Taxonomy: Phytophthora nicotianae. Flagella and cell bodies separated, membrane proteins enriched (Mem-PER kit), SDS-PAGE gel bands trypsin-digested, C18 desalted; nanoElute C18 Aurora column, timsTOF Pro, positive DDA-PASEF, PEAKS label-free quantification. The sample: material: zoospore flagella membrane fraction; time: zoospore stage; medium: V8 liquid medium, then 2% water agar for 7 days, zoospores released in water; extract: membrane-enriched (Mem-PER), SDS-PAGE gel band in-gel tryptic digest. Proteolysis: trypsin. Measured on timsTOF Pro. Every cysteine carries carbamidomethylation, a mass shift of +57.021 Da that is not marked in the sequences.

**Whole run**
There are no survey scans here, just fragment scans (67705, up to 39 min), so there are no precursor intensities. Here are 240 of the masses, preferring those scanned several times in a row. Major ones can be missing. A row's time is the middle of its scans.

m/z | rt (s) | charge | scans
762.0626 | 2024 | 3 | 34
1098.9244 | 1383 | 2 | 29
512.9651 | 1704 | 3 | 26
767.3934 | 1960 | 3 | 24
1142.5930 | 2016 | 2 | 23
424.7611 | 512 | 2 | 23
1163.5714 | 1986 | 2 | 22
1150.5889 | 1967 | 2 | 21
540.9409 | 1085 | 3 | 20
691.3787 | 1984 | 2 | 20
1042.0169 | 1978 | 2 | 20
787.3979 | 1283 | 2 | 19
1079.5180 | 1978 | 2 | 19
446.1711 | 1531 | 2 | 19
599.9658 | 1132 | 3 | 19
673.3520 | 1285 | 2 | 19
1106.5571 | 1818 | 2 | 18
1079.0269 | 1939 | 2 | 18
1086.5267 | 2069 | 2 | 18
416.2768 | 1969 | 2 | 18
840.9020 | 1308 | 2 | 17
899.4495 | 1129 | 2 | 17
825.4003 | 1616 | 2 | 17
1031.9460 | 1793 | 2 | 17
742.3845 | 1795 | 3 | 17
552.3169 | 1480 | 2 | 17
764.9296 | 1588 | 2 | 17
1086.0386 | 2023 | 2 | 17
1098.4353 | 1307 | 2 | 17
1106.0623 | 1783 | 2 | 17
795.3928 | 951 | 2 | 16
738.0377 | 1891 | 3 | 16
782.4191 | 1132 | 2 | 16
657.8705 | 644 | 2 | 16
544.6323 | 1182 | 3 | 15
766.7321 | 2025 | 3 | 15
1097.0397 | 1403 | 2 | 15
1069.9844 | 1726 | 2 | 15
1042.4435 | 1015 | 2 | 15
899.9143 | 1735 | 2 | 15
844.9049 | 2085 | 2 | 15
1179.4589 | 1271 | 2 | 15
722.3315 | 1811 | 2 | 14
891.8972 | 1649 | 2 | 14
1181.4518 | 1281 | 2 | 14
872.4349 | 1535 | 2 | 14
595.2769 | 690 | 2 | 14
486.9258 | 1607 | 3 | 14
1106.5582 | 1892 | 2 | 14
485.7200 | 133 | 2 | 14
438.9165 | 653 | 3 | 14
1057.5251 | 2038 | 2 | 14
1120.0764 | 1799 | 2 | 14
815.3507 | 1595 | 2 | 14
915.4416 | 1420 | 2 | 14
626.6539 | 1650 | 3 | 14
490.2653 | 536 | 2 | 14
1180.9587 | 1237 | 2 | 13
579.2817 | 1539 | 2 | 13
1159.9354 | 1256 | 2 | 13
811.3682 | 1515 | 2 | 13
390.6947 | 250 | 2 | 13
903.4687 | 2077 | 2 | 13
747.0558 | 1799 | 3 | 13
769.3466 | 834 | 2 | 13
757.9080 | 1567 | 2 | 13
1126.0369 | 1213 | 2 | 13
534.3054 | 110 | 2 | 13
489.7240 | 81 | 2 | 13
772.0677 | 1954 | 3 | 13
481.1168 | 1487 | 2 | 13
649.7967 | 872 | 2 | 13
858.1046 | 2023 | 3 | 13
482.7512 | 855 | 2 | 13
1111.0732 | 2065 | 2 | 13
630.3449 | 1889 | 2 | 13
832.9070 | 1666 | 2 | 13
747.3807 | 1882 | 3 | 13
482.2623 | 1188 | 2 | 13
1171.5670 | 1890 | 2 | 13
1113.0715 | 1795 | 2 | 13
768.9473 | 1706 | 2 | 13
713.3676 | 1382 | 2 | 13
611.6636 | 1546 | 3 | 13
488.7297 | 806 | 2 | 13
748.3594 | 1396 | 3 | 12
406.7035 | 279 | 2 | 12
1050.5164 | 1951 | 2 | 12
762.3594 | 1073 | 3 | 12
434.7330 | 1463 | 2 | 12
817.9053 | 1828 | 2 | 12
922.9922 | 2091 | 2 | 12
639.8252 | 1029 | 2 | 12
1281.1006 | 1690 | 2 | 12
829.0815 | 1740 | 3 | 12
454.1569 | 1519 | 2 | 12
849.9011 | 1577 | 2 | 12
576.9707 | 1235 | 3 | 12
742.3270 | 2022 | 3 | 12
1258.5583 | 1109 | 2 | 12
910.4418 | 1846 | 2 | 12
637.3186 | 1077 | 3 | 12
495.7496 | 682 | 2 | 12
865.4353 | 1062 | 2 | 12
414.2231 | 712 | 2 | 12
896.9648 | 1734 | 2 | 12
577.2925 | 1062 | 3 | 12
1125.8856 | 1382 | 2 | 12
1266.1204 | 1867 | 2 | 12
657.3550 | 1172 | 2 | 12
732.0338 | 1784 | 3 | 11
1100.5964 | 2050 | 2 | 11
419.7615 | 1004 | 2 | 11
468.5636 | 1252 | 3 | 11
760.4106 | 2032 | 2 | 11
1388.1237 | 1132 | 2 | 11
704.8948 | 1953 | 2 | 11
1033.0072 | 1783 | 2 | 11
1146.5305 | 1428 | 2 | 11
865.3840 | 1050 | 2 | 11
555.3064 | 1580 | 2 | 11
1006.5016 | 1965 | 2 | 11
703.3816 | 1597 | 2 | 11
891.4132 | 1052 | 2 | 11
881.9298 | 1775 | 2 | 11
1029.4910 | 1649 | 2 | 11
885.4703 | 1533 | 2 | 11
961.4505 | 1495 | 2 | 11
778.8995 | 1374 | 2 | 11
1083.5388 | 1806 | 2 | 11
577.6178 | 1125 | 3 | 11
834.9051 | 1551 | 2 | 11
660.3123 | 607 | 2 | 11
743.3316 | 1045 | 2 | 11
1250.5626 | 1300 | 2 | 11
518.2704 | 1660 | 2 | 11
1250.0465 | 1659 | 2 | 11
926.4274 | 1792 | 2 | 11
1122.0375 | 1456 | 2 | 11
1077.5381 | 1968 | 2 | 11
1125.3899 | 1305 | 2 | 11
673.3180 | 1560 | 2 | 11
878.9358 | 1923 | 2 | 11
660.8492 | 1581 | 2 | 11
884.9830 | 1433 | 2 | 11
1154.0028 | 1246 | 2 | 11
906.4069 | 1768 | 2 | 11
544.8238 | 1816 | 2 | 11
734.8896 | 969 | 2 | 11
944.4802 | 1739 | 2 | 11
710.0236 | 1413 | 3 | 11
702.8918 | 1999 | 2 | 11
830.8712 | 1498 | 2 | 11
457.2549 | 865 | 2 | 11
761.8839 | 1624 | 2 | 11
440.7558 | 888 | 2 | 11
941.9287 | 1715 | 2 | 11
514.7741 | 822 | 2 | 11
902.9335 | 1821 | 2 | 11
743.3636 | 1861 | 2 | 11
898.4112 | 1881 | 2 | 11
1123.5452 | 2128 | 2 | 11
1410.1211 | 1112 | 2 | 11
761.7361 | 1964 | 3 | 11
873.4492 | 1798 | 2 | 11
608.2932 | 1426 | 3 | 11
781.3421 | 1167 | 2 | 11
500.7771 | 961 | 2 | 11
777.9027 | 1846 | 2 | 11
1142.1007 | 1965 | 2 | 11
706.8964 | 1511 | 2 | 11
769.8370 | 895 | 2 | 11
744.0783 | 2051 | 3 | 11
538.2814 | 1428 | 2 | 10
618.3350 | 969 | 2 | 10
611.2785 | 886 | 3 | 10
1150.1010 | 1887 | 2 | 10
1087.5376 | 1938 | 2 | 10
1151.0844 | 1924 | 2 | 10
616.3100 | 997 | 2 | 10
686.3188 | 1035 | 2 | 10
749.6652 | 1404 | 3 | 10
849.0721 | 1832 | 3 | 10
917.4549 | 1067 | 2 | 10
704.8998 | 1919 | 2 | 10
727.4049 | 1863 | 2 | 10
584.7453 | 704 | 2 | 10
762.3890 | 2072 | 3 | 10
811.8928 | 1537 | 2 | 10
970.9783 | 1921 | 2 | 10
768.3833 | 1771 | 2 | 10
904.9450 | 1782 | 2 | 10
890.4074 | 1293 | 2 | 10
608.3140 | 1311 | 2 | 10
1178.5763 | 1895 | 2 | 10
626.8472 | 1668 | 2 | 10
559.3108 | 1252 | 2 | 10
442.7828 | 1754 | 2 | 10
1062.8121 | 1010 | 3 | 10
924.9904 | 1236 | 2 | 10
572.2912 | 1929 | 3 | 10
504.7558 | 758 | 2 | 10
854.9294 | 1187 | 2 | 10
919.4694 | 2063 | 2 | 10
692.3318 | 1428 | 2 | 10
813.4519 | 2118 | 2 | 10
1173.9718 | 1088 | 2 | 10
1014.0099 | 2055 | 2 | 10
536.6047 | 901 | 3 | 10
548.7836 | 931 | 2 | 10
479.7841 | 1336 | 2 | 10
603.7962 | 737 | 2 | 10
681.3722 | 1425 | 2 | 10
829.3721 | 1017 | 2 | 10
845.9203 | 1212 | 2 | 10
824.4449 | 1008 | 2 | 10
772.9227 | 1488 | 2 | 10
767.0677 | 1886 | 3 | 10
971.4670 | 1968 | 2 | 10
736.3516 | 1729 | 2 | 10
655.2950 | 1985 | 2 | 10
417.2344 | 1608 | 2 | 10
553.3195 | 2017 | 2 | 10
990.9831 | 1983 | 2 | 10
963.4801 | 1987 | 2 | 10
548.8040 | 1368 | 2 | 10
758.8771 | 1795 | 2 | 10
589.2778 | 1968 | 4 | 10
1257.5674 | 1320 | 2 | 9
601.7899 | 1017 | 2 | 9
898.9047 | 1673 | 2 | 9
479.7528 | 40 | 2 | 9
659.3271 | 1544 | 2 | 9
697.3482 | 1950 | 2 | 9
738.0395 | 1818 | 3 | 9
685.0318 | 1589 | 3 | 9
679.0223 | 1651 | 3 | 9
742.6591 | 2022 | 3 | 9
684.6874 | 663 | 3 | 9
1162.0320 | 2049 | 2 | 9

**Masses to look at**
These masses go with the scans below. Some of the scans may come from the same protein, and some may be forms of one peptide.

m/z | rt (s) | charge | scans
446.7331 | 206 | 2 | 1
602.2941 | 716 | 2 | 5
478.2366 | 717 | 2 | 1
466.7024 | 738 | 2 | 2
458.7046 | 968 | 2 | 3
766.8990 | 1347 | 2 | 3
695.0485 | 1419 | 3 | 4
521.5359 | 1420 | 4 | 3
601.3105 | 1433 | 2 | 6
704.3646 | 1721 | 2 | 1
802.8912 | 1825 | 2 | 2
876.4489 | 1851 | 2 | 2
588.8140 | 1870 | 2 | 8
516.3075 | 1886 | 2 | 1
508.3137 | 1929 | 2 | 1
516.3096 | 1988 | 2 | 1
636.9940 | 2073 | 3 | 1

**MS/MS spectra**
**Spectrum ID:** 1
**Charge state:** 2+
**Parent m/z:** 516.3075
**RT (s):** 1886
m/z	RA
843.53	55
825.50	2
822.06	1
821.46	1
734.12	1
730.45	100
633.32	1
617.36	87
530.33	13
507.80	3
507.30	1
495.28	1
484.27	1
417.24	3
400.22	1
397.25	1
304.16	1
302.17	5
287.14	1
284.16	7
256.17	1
Peak identities: 304.16 y2 +ER | 417.24 y3 +I | 530.33 y4 +L | 617.36 y5 +S | 730.45 y6 +I | 843.53 y7 +I | 302.17 b3 +STI | 400.22 y3-NH3 | 284.16 b3-H2O | 397.25 b4-H2O | 484.27 b5-H2O | 507.30 parent-H2O++ | 507.80 parent-NH3++
Ranked matches:
* STIISLIER (confidence 0.70)
* STLISLLER (confidence 0.30)
Leucine and isoleucine cannot be told apart here.

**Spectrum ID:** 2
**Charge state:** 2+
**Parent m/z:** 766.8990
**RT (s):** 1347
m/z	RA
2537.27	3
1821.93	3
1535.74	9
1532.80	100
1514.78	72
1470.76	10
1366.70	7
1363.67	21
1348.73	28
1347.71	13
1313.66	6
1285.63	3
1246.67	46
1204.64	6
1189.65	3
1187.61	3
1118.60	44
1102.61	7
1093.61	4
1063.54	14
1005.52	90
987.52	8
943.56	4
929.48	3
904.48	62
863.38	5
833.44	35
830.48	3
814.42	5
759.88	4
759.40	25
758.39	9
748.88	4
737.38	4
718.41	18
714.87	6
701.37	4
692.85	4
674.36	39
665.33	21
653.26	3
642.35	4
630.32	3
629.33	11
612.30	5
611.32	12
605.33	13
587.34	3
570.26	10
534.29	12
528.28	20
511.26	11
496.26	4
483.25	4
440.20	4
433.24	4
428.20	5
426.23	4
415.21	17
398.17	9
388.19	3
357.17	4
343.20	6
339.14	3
Peak identities: 433.24 y4 | 534.29 y5 +T | 605.33 y6 +A | 718.41 y7 +L | 833.44 y8 +D | 904.48 y9 +A | 1005.52 y10 +T | 1118.60 y11 +L | 1189.65 y12 +A | 1246.67 y13 +G | 1347.71 y14 +T | 674.36 y14++ | 528.28 b6 | 629.33 b7 +T | 1285.63 b14 | 701.37 y7-NH3 | 987.52 y10-H2O | 398.17 b5-NH3 | 511.26 b6-NH3 | 611.32 b7-H2O | 612.30 b7-NH3 | 758.39 parent-NH3++ | 1532.80 parent | 343.20 internal-TGAL
Ranked matches:
* NATGALTADLATNATK (confidence 0.99)

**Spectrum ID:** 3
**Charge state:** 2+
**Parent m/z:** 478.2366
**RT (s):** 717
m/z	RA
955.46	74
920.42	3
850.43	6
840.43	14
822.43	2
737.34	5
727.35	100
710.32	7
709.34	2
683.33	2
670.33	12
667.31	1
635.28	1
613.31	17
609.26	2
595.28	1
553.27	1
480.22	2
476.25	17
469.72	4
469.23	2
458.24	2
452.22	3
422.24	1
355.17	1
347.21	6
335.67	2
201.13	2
Peak identities: 347.21 y3 +TAR | 476.25 y4 +E | 613.31 y5 +H | 670.33 y6 +G | 335.67 y6++ | 727.35 y7 +G | 840.43 y8 +L | 480.22 b5 | 609.26 b6 +E | 710.32 b7 +T | 458.24 y4-H2O | 709.34 y7-H2O | 355.17 y7-H2O++ | 822.43 y8-H2O | 469.23 parent-H2O++ | 469.72 parent-NH3++ | 955.46 parent
Ranked matches:
* DLGGHETAR (confidence 0.99)

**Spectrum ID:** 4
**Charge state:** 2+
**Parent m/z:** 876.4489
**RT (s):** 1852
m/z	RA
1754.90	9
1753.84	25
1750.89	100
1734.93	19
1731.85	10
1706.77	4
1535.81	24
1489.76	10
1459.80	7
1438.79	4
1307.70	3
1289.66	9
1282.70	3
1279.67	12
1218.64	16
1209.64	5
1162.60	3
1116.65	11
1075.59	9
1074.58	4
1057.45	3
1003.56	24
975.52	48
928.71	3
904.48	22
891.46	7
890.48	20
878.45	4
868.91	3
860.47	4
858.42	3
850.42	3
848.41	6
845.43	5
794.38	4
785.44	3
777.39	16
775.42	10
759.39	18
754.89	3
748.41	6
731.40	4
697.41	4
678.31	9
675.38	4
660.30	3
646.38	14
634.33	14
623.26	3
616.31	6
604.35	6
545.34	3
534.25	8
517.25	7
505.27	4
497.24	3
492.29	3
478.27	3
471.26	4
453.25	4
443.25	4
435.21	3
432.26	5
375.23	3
Peak identities: 432.26 y4 | 545.34 y5 +L | 646.38 y6 +T | 775.42 y7 +E | 904.48 y8 +E | 975.52 y9 +A | 1074.58 y10 +V | 1218.64 y12 +GS | 1289.66 y13 +A | 1489.76 y15 +AE | 534.25 b5 | 678.31 b7 +GS | 777.39 b8 +V | 848.41 b9 +A | 660.30 b7-H2O
Ranked matches:
* VYAEAGSVAEETLGSIR (confidence 0.99)
Probable co-eluting peptide: TIAGGAYLLNTASAATVR, 2+, precursor 875.48. Ions: 471.26 b6 | 604.35 y6 | 675.38 y7 | 1003.56 y10 | 1075.59 b11 | 1116.65 y11

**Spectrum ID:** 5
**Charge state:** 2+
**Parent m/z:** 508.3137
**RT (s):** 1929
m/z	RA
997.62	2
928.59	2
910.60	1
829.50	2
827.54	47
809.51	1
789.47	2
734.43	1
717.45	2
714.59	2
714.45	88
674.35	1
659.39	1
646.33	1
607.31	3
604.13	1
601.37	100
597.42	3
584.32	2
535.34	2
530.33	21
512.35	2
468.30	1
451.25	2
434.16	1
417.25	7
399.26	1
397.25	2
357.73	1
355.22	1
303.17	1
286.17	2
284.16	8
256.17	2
Peak identities: 417.25 y3 +IER | 530.33 y4 +L | 601.37 y5 +A | 714.45 y6 +I | 357.73 y6++ | 827.54 y7 +L | 928.59 y8 +T | 284.16 b3-H2O | 397.25 b4-H2O | 399.26 internal-TLIA
Ranked matches:
* STLIALIER (confidence 0.65)
* STLIALLER (confidence 0.30)
Leucine and isoleucine cannot be told apart here.

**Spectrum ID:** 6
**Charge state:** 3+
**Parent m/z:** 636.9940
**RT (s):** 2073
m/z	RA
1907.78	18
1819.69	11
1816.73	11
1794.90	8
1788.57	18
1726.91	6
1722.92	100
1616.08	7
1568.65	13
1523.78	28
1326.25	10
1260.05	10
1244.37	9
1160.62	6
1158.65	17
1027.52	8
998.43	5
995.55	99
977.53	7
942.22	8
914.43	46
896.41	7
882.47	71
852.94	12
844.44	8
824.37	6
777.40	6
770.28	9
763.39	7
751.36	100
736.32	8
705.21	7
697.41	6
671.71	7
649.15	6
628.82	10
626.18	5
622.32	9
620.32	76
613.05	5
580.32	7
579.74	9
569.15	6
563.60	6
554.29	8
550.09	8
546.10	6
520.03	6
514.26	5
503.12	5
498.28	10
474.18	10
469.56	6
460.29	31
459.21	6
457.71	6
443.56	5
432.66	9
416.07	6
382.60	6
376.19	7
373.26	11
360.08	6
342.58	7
Peak identities: 373.26 y3 +VVR | 460.29 y4 +S | 620.32 y5 +C | 751.36 y6 +M | 376.19 y6++ | 914.43 y7 +Y | 457.71 y7++ | 1027.52 y8 +L | 514.26 y8++ | 1722.92 y14 | 882.47 b8 | 995.55 b9 +L | 498.28 b9++ | 896.41 y7-H2O | 852.94 y14-H2O++ | 977.53 b9-H2O
Ranked matches:
* DASIRPIELYMCSVVR (confidence 0.90)

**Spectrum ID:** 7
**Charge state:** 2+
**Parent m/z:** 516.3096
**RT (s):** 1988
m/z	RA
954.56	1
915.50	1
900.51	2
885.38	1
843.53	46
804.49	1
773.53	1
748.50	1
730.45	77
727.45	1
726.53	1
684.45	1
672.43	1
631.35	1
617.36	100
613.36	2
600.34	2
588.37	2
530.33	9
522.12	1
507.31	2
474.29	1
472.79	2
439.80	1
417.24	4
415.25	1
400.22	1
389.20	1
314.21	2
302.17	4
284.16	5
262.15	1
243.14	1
Peak identities: 417.24 y3 +IER | 530.33 y4 +L | 617.36 y5 +S | 730.45 y6 +I | 843.53 y7 +I | 472.79 y8++ +T | 302.17 b3 +STI | 415.25 b4 +I | 400.22 y3-NH3 | 600.34 y5-NH3 | 284.16 b3-H2O | 507.31 parent-H2O++
Ranked matches:
* STIISLIER (confidence 0.70)
* STLISLLER (confidence 0.30)
Leucine and isoleucine cannot be told apart here.

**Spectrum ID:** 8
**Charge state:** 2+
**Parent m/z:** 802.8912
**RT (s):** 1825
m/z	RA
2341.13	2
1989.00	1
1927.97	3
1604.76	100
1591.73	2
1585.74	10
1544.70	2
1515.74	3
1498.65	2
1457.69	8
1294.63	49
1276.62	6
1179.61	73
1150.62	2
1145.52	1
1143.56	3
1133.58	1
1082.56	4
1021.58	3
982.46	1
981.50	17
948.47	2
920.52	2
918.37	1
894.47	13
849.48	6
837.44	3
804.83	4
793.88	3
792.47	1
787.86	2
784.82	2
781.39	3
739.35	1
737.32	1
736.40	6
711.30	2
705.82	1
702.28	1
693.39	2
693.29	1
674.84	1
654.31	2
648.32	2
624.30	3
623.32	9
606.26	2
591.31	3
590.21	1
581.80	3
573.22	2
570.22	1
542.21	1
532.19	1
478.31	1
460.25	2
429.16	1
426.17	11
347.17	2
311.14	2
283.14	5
Peak identities: 347.17 y3 +DGR | 460.25 y4 +L | 623.32 y5 +Y | 736.40 y6 +I | 837.44 y7 +T | 894.47 y8 +G | 981.50 y9 +S | 1082.56 y10 +T | 1179.61 y11 +P | 1294.63 y12 +D | 1457.69 y13 +Y | 311.14 b2 +FY | 426.17 b3 +D | 711.30 b6 +PTS | 982.46 b9 +GTI | 1145.52 b10 +Y | 581.80 y11-NH3++ | 1276.62 y12-H2O | 606.26 b5-H2O | 693.29 b6-H2O | 283.14 a2 | 793.88 parent-H2O++ | 1604.76 parent
Ranked matches:
* FYDPTSGTIYLDGR (confidence 0.99)

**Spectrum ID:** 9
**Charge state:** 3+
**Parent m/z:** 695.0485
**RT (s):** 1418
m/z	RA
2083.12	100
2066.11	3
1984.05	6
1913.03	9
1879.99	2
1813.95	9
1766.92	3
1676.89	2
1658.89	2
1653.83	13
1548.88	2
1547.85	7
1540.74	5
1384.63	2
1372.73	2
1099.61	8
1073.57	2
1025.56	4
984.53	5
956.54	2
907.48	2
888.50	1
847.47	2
Peak identities: 888.50 y8 | 1099.61 y10 +PN | 1547.85 y14 | 1676.89 y15 +E | 1813.95 y16 +H | 907.48 y16++ | 1913.03 y17 +V | 1984.05 y18 +A | 847.47 b8 | 984.53 b9 +H | 1540.74 b14 | 1653.83 b15 +L | 1766.92 b16 +I | 1879.99 b17 +I | 1658.89 y15-H2O | 2083.12 parent
Ranked matches:
* VAVHEPTLHPNSEELIIGK (confidence 0.99)

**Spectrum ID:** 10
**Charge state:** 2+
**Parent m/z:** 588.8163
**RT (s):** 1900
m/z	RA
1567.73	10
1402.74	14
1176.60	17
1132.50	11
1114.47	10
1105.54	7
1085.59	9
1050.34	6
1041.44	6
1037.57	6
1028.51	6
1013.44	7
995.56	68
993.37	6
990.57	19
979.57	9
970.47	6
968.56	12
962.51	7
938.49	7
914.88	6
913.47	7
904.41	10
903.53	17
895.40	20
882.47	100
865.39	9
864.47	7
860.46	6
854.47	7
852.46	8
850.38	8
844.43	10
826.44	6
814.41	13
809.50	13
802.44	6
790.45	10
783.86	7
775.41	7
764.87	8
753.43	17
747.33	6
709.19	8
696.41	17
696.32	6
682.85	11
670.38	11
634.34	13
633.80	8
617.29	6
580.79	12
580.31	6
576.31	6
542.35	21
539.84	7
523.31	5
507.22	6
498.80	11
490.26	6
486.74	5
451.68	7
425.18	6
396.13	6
Compared with scan 6, the neutral mass is about 732.34 Da lighter. The peaks in common include scan 6's b8 and b9. Moved by the same mass: that scan's y14 to 990.57 (y8 here).
Peak identities: 634.34 y5 | 790.45 y6 +R | 903.53 y7 +I | 990.57 y8 +S | 753.43 b7 | 882.47 b8 +E | 995.56 b9 +L | 864.47 b8-H2O | 854.47 a8 | 580.31 parent-NH3++
Ranked matches:
* DASIRPIELY (confidence 0.99)

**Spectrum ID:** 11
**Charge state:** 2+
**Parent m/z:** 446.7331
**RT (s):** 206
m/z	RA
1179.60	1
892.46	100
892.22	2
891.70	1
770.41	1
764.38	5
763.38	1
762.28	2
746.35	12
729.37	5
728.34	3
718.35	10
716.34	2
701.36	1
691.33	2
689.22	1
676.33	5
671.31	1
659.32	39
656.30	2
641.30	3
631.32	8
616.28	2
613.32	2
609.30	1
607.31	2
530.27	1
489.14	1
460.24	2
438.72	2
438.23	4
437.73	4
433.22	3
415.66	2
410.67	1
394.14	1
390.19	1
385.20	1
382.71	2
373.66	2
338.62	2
Peak identities: 460.24 y4 | 607.31 y5 +F | 433.22 b3 +ERF | 659.32 b5 +PE | 746.35 b6 +S | 641.30 b5-H2O | 728.34 b6-H2O | 631.32 a5 | 718.35 a6 | 437.73 parent-H2O++ | 892.46 parent
Ranked matches:
* ERFPESK (confidence 0.90)

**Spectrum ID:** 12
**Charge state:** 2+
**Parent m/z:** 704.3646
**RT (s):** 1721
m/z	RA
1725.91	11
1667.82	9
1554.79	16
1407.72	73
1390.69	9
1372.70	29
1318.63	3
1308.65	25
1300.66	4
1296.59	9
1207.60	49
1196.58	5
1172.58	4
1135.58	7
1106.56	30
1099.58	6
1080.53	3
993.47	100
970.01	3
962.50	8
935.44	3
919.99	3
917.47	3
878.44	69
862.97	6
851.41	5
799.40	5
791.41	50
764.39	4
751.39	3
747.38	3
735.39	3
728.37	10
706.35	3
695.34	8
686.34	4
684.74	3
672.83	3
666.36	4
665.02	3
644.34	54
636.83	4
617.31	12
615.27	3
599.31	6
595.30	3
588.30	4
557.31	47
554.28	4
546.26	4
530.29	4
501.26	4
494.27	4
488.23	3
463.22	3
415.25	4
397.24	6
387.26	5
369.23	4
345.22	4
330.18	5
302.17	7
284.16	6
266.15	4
Peak identities: 345.22 y3 +GLR | 557.31 y5 +PD | 644.34 y6 +S | 791.41 y7 +F | 878.44 y8 +S | 993.47 y9 +D | 1106.56 y10 +I | 1207.60 y11 +T | 1308.65 y12 +T | 302.17 b3 +VTT | 415.25 b4 +I | 530.29 b5 +D | 617.31 b6 +S | 764.39 b7 +F | 851.41 b8 +S | 488.23 y9-H2O++ | 595.30 y11-H2O++ | 284.16 b3-H2O | 397.24 b4-H2O | 599.31 b6-H2O | 695.34 parent-H2O++ | 1407.72 parent | 463.22 internal-IDSF
Ranked matches:
* VTTIDSFSPDGLR (confidence 0.99)

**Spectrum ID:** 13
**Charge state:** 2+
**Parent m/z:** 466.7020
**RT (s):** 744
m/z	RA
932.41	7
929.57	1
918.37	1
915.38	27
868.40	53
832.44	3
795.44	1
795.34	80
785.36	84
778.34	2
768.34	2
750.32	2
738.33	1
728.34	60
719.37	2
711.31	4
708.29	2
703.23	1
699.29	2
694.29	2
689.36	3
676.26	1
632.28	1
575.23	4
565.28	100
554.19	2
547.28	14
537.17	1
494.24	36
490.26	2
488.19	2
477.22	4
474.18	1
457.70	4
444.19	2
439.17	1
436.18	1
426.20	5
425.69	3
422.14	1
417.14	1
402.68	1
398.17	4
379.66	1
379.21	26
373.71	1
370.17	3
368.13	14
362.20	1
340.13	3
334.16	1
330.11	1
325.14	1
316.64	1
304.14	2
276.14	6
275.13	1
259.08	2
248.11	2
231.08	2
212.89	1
Peak identities: 379.21 y3 +GFR | 494.24 y4 +D | 565.28 y5 +A | 728.34 y6 +Y | 785.36 y7 +G | 368.13 b3 +M(+15.99)GY | 554.19 b5 +AD | 711.31 y6-NH3 | 768.34 y7-NH3 | 694.29 b7-CH4SO | 340.13 a3
Ranked matches:
* M(+15.99)GYADGFR (confidence 0.99)

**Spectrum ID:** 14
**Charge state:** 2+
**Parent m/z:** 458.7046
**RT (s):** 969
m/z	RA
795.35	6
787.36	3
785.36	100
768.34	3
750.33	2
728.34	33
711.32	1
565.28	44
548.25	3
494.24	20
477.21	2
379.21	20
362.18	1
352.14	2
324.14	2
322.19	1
Against scan 13, the neutral mass is about 15.99 Da lighter. The peaks in common include that scan's y3, y4, y5, y6 and y7. Shifted by that mass: scan 13's b3 to 352.14.
Peak identities: 322.19 y2 +FR | 379.21 y3 +G | 494.24 y4 +D | 565.28 y5 +A | 728.34 y6 +Y | 785.36 y7 +G | 352.14 b3 +MGY | 362.18 y3-NH3 | 477.21 y4-NH3 | 548.25 y5-NH3 | 711.32 y6-NH3 | 768.34 y7-NH3 | 324.14 a3
Ranked matches:
* MGYADGFR (confidence 0.99)

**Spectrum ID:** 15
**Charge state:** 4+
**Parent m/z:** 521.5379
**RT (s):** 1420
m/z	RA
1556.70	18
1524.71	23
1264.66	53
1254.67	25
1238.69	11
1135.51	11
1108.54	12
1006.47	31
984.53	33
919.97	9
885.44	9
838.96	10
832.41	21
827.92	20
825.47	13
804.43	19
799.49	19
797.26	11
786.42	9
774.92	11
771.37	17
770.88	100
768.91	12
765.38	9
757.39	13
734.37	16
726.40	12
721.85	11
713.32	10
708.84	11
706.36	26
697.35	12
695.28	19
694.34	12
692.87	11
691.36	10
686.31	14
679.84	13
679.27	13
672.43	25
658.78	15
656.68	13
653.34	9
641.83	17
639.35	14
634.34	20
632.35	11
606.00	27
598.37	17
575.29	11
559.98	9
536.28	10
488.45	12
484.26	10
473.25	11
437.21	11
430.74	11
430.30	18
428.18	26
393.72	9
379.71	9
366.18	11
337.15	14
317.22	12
Peak identities: 317.22 y3 +IGK | 430.30 y4 +I | 672.43 y6 +EL | 484.26 y13+++ | 838.96 y15++ +EP | 536.28 b5 | 984.53 b9 | 641.83 b12++ +PNS | 706.36 b13++ +E | 770.88 b14++ +E | 1264.66 b12-H2O | 697.35 b13-H2O++ | 366.18 internal-VHE | 428.18 internal-PNSE
Ranked matches:
* VAVHEPTLHPNSEELIIGK (confidence 0.99)

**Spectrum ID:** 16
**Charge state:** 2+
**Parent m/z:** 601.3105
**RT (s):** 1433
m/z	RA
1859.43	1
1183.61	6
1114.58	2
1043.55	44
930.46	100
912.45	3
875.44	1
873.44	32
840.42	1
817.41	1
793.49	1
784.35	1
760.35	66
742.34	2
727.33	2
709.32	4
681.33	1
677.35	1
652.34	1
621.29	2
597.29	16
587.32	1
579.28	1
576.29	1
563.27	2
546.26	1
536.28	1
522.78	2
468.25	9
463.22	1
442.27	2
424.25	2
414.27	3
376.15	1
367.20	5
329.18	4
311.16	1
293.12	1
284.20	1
Peak identities: 367.20 y3 +YGK | 468.25 y4 +T | 597.29 y5 +E | 760.35 y6 +Y | 873.44 y7 +L | 930.46 y8 +G | 1043.55 y9 +L | 1114.58 y10 +A | 329.18 b4 | 442.27 b5 +L | 579.28 y5-H2O | 742.34 y6-H2O | 912.45 y8-H2O | 424.25 b5-H2O | 587.32 b6-H2O | 817.41 b8-H2O | 414.27 a5 | 284.20 internal-LGL | 463.22 internal-GLYE
Ranked matches:
* SALGLYETYGK (confidence 0.99)

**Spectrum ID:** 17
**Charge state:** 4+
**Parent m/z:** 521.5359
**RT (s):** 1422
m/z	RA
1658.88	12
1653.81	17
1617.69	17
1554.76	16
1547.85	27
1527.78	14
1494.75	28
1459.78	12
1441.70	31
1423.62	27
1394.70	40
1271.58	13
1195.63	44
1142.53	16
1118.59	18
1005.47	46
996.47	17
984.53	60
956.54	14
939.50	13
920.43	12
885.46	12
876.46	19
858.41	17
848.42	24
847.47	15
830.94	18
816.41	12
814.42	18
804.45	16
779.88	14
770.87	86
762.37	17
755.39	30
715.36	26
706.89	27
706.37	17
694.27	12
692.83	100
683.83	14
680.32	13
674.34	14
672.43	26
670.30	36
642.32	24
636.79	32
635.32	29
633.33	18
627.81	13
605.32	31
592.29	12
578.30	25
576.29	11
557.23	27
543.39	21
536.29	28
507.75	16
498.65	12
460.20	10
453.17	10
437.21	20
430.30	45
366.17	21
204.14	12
The same precursor as scan 15 and at about the same time. The peaks in common include scan 15's b5, b9, b14++, y4 and y6.
Peak identities: 204.14 y2 +GK | 430.30 y4 +II | 543.39 y5 +L | 672.43 y6 +E | 1547.85 y14 | 605.32 y16+++ +HE | 536.29 b5 | 847.47 b8 +PTL | 984.53 b9 +H | 1195.63 b11 +PN | 770.87 b14++ +SEE | 1658.88 y15-H2O | 762.37 b14-NH3++ | 956.54 a9 | 670.30 internal-PNSEEL
Ranked matches:
* VAVHEPTLHPNSEELIIGK (confidence 0.99)

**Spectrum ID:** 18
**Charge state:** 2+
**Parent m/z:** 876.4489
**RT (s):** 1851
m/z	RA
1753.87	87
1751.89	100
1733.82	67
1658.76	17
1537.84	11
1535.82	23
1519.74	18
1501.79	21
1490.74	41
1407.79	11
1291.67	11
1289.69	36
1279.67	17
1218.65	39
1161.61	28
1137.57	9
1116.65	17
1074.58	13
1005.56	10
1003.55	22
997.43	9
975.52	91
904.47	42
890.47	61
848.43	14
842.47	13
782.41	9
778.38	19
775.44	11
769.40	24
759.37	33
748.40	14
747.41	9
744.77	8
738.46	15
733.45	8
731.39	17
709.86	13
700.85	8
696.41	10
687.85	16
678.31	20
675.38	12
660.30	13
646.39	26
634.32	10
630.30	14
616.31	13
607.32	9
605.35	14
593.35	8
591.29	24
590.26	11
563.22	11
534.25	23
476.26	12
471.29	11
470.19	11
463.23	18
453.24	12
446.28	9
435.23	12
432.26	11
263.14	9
Same precursor as scan 4 and at about the same time. The peaks in common include scan 4's b7, y4, y6, y8, y9, y10, y12 and y13.
Peak identities: 432.26 y4 | 646.39 y6 +TL | 775.44 y7 +E | 904.47 y8 +E | 975.52 y9 +A | 1074.58 y10 +V | 1161.61 y11 +S | 1218.65 y12 +G | 1289.69 y13 +A | 709.86 y14++ +E | 263.14 b2 +VY | 534.25 b5 +AEA | 678.31 b7 +GS | 848.43 b9 +VA | 700.85 y14-H2O++ | 660.30 b7-H2O | 759.37 b8-H2O | 1751.89 parent
Ranked matches:
* VYAEAGSVAEETLGSIR (confidence 0.99)
Probable co-eluting peptide: TIAGGAYLLNTASAATVR, 2+, precursor 875.48. Ions: 675.38 y7 | 747.41 b8 | 890.47 y9 | 1003.55 y10 | 1116.65 y11 | 1535.82 y16

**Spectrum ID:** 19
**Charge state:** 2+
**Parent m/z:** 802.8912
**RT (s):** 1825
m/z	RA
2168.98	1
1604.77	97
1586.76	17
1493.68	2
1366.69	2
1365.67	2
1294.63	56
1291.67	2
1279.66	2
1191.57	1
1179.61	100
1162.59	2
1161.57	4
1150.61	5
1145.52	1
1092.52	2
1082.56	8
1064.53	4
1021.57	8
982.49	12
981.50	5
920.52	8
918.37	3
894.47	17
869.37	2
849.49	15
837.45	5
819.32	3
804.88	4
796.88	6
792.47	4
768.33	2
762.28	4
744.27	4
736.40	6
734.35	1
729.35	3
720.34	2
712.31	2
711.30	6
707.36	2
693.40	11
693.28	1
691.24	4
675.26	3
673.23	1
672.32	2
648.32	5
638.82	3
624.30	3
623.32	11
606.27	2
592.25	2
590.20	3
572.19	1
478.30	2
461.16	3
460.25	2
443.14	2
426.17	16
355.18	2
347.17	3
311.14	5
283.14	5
Same precursor as scan 8 and at about the same time. Recurring here: scan 8's y5, y6, y7, y8, y9, y10, y11 and y12.
Peak identities: 347.17 y3 +DGR | 460.25 y4 +L | 623.32 y5 +Y | 736.40 y6 +I | 837.45 y7 +T | 894.47 y8 +G | 981.50 y9 +S | 1082.56 y10 +T | 1179.61 y11 +P | 1294.63 y12 +D | 729.35 y13++ +Y | 311.14 b2 +FY | 426.17 b3 +D | 711.30 b6 +PTS | 768.33 b7 +G | 869.37 b8 +T | 1145.52 b10 +IY | 1162.59 y11-NH3 | 638.82 y12-H2O++ | 720.34 y13-H2O++ | 693.28 b6-H2O | 283.14 a2 | 1604.77 parent
Ranked matches:
* FYDPTSGTIYLDGR (confidence 0.99)

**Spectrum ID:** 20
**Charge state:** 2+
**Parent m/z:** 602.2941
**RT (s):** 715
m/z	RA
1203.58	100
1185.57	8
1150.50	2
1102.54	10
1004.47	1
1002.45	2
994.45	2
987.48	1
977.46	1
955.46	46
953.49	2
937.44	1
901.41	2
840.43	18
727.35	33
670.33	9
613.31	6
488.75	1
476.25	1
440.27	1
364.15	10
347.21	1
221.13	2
Compared with scan 3, this peptide measures about 248.11 Da heavier. Recurring here: scan 3's y3, y4, y5, y6, y7 and y8.
Peak identities: 347.21 y3 +TAR | 476.25 y4 +E | 613.31 y5 +H | 670.33 y6 +G | 727.35 y7 +G | 840.43 y8 +L | 955.46 y9 +D | 1102.54 y10 +F | 364.15 b3 +TFD | 937.44 y9-H2O | 1203.58 parent
Ranked matches:
* TFDLGGHETAR (confidence 0.99)

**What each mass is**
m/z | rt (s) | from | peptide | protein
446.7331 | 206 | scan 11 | ERFPESK | GTP binding protein (W2KS89)
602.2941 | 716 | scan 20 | TFDLGGHETAR | GTP binding protein (W2KS89)
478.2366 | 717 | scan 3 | DLGGHETAR | GTP binding protein (W2KS89)
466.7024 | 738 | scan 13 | M(+15.99)GYADGFR | GTP binding protein (W2KS89)
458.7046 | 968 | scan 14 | MGYADGFR | GTP binding protein (W2KS89)
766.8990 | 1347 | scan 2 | NATGALTADLATNATK | ABC transporter B family member 2 (A0A0W8D5U5)
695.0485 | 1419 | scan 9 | VAVHEPTLHPNSEELIIGK | GTP binding protein (W2KS89)
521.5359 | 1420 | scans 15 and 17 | VAVHEPTLHPNSEELIIGK | GTP binding protein (W2KS89)
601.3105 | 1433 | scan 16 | SALGLYETYGK | GTP binding protein (W2KS89)
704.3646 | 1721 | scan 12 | VTTIDSFSPDGLR | ABC transporter B family member 2 (A0A0W8D5U5)
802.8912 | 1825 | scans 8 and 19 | FYDPTSGTIYLDGR | ABC transporter B family member 2 (A0A0W8D5U5)
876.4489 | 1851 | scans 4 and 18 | VYAEAGSVAEETLGSIR | ABC transporter B family member 2 (A0A0W8D5U5)
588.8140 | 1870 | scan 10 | DASIRPIELY | GTP binding protein (W2KS89)
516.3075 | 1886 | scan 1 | STIISLIER (I or L uncertain) | ABC transporter B family member 2 (A0A0W8D5U5)
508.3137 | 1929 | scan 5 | STLIALIER (I or L uncertain) | ABC transporter B family member 2 (A0A0W8D5U5)
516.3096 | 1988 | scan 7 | STIISLIER (I or L uncertain) | ABC transporter B family member 2 (A0A0W8D5U5)
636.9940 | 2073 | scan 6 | DASIRPIELYMCSVVR | GTP binding protein (W2KS89)

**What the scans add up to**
- Scans 1, 2, 4, 5, 7, 8, 12, 18 and 19: 6 peptides of ABC transporter B family member 2 (AM588_10010238, A0A0W8D5U5). These scans cover residues 157-173, 346-368, 721-736, 911-923 and 973-981 of its 1173 residues.
- Scans 3, 6, 9, 10, 11, 13, 14, 15, 16, 17 and 20: 8 peptides of GTP binding protein (AM587_10006768, W2KS89). These scans cover residues 45-63, 68-78, 101-107, 144-154, 161-176 and 178-185 of its 191 residues.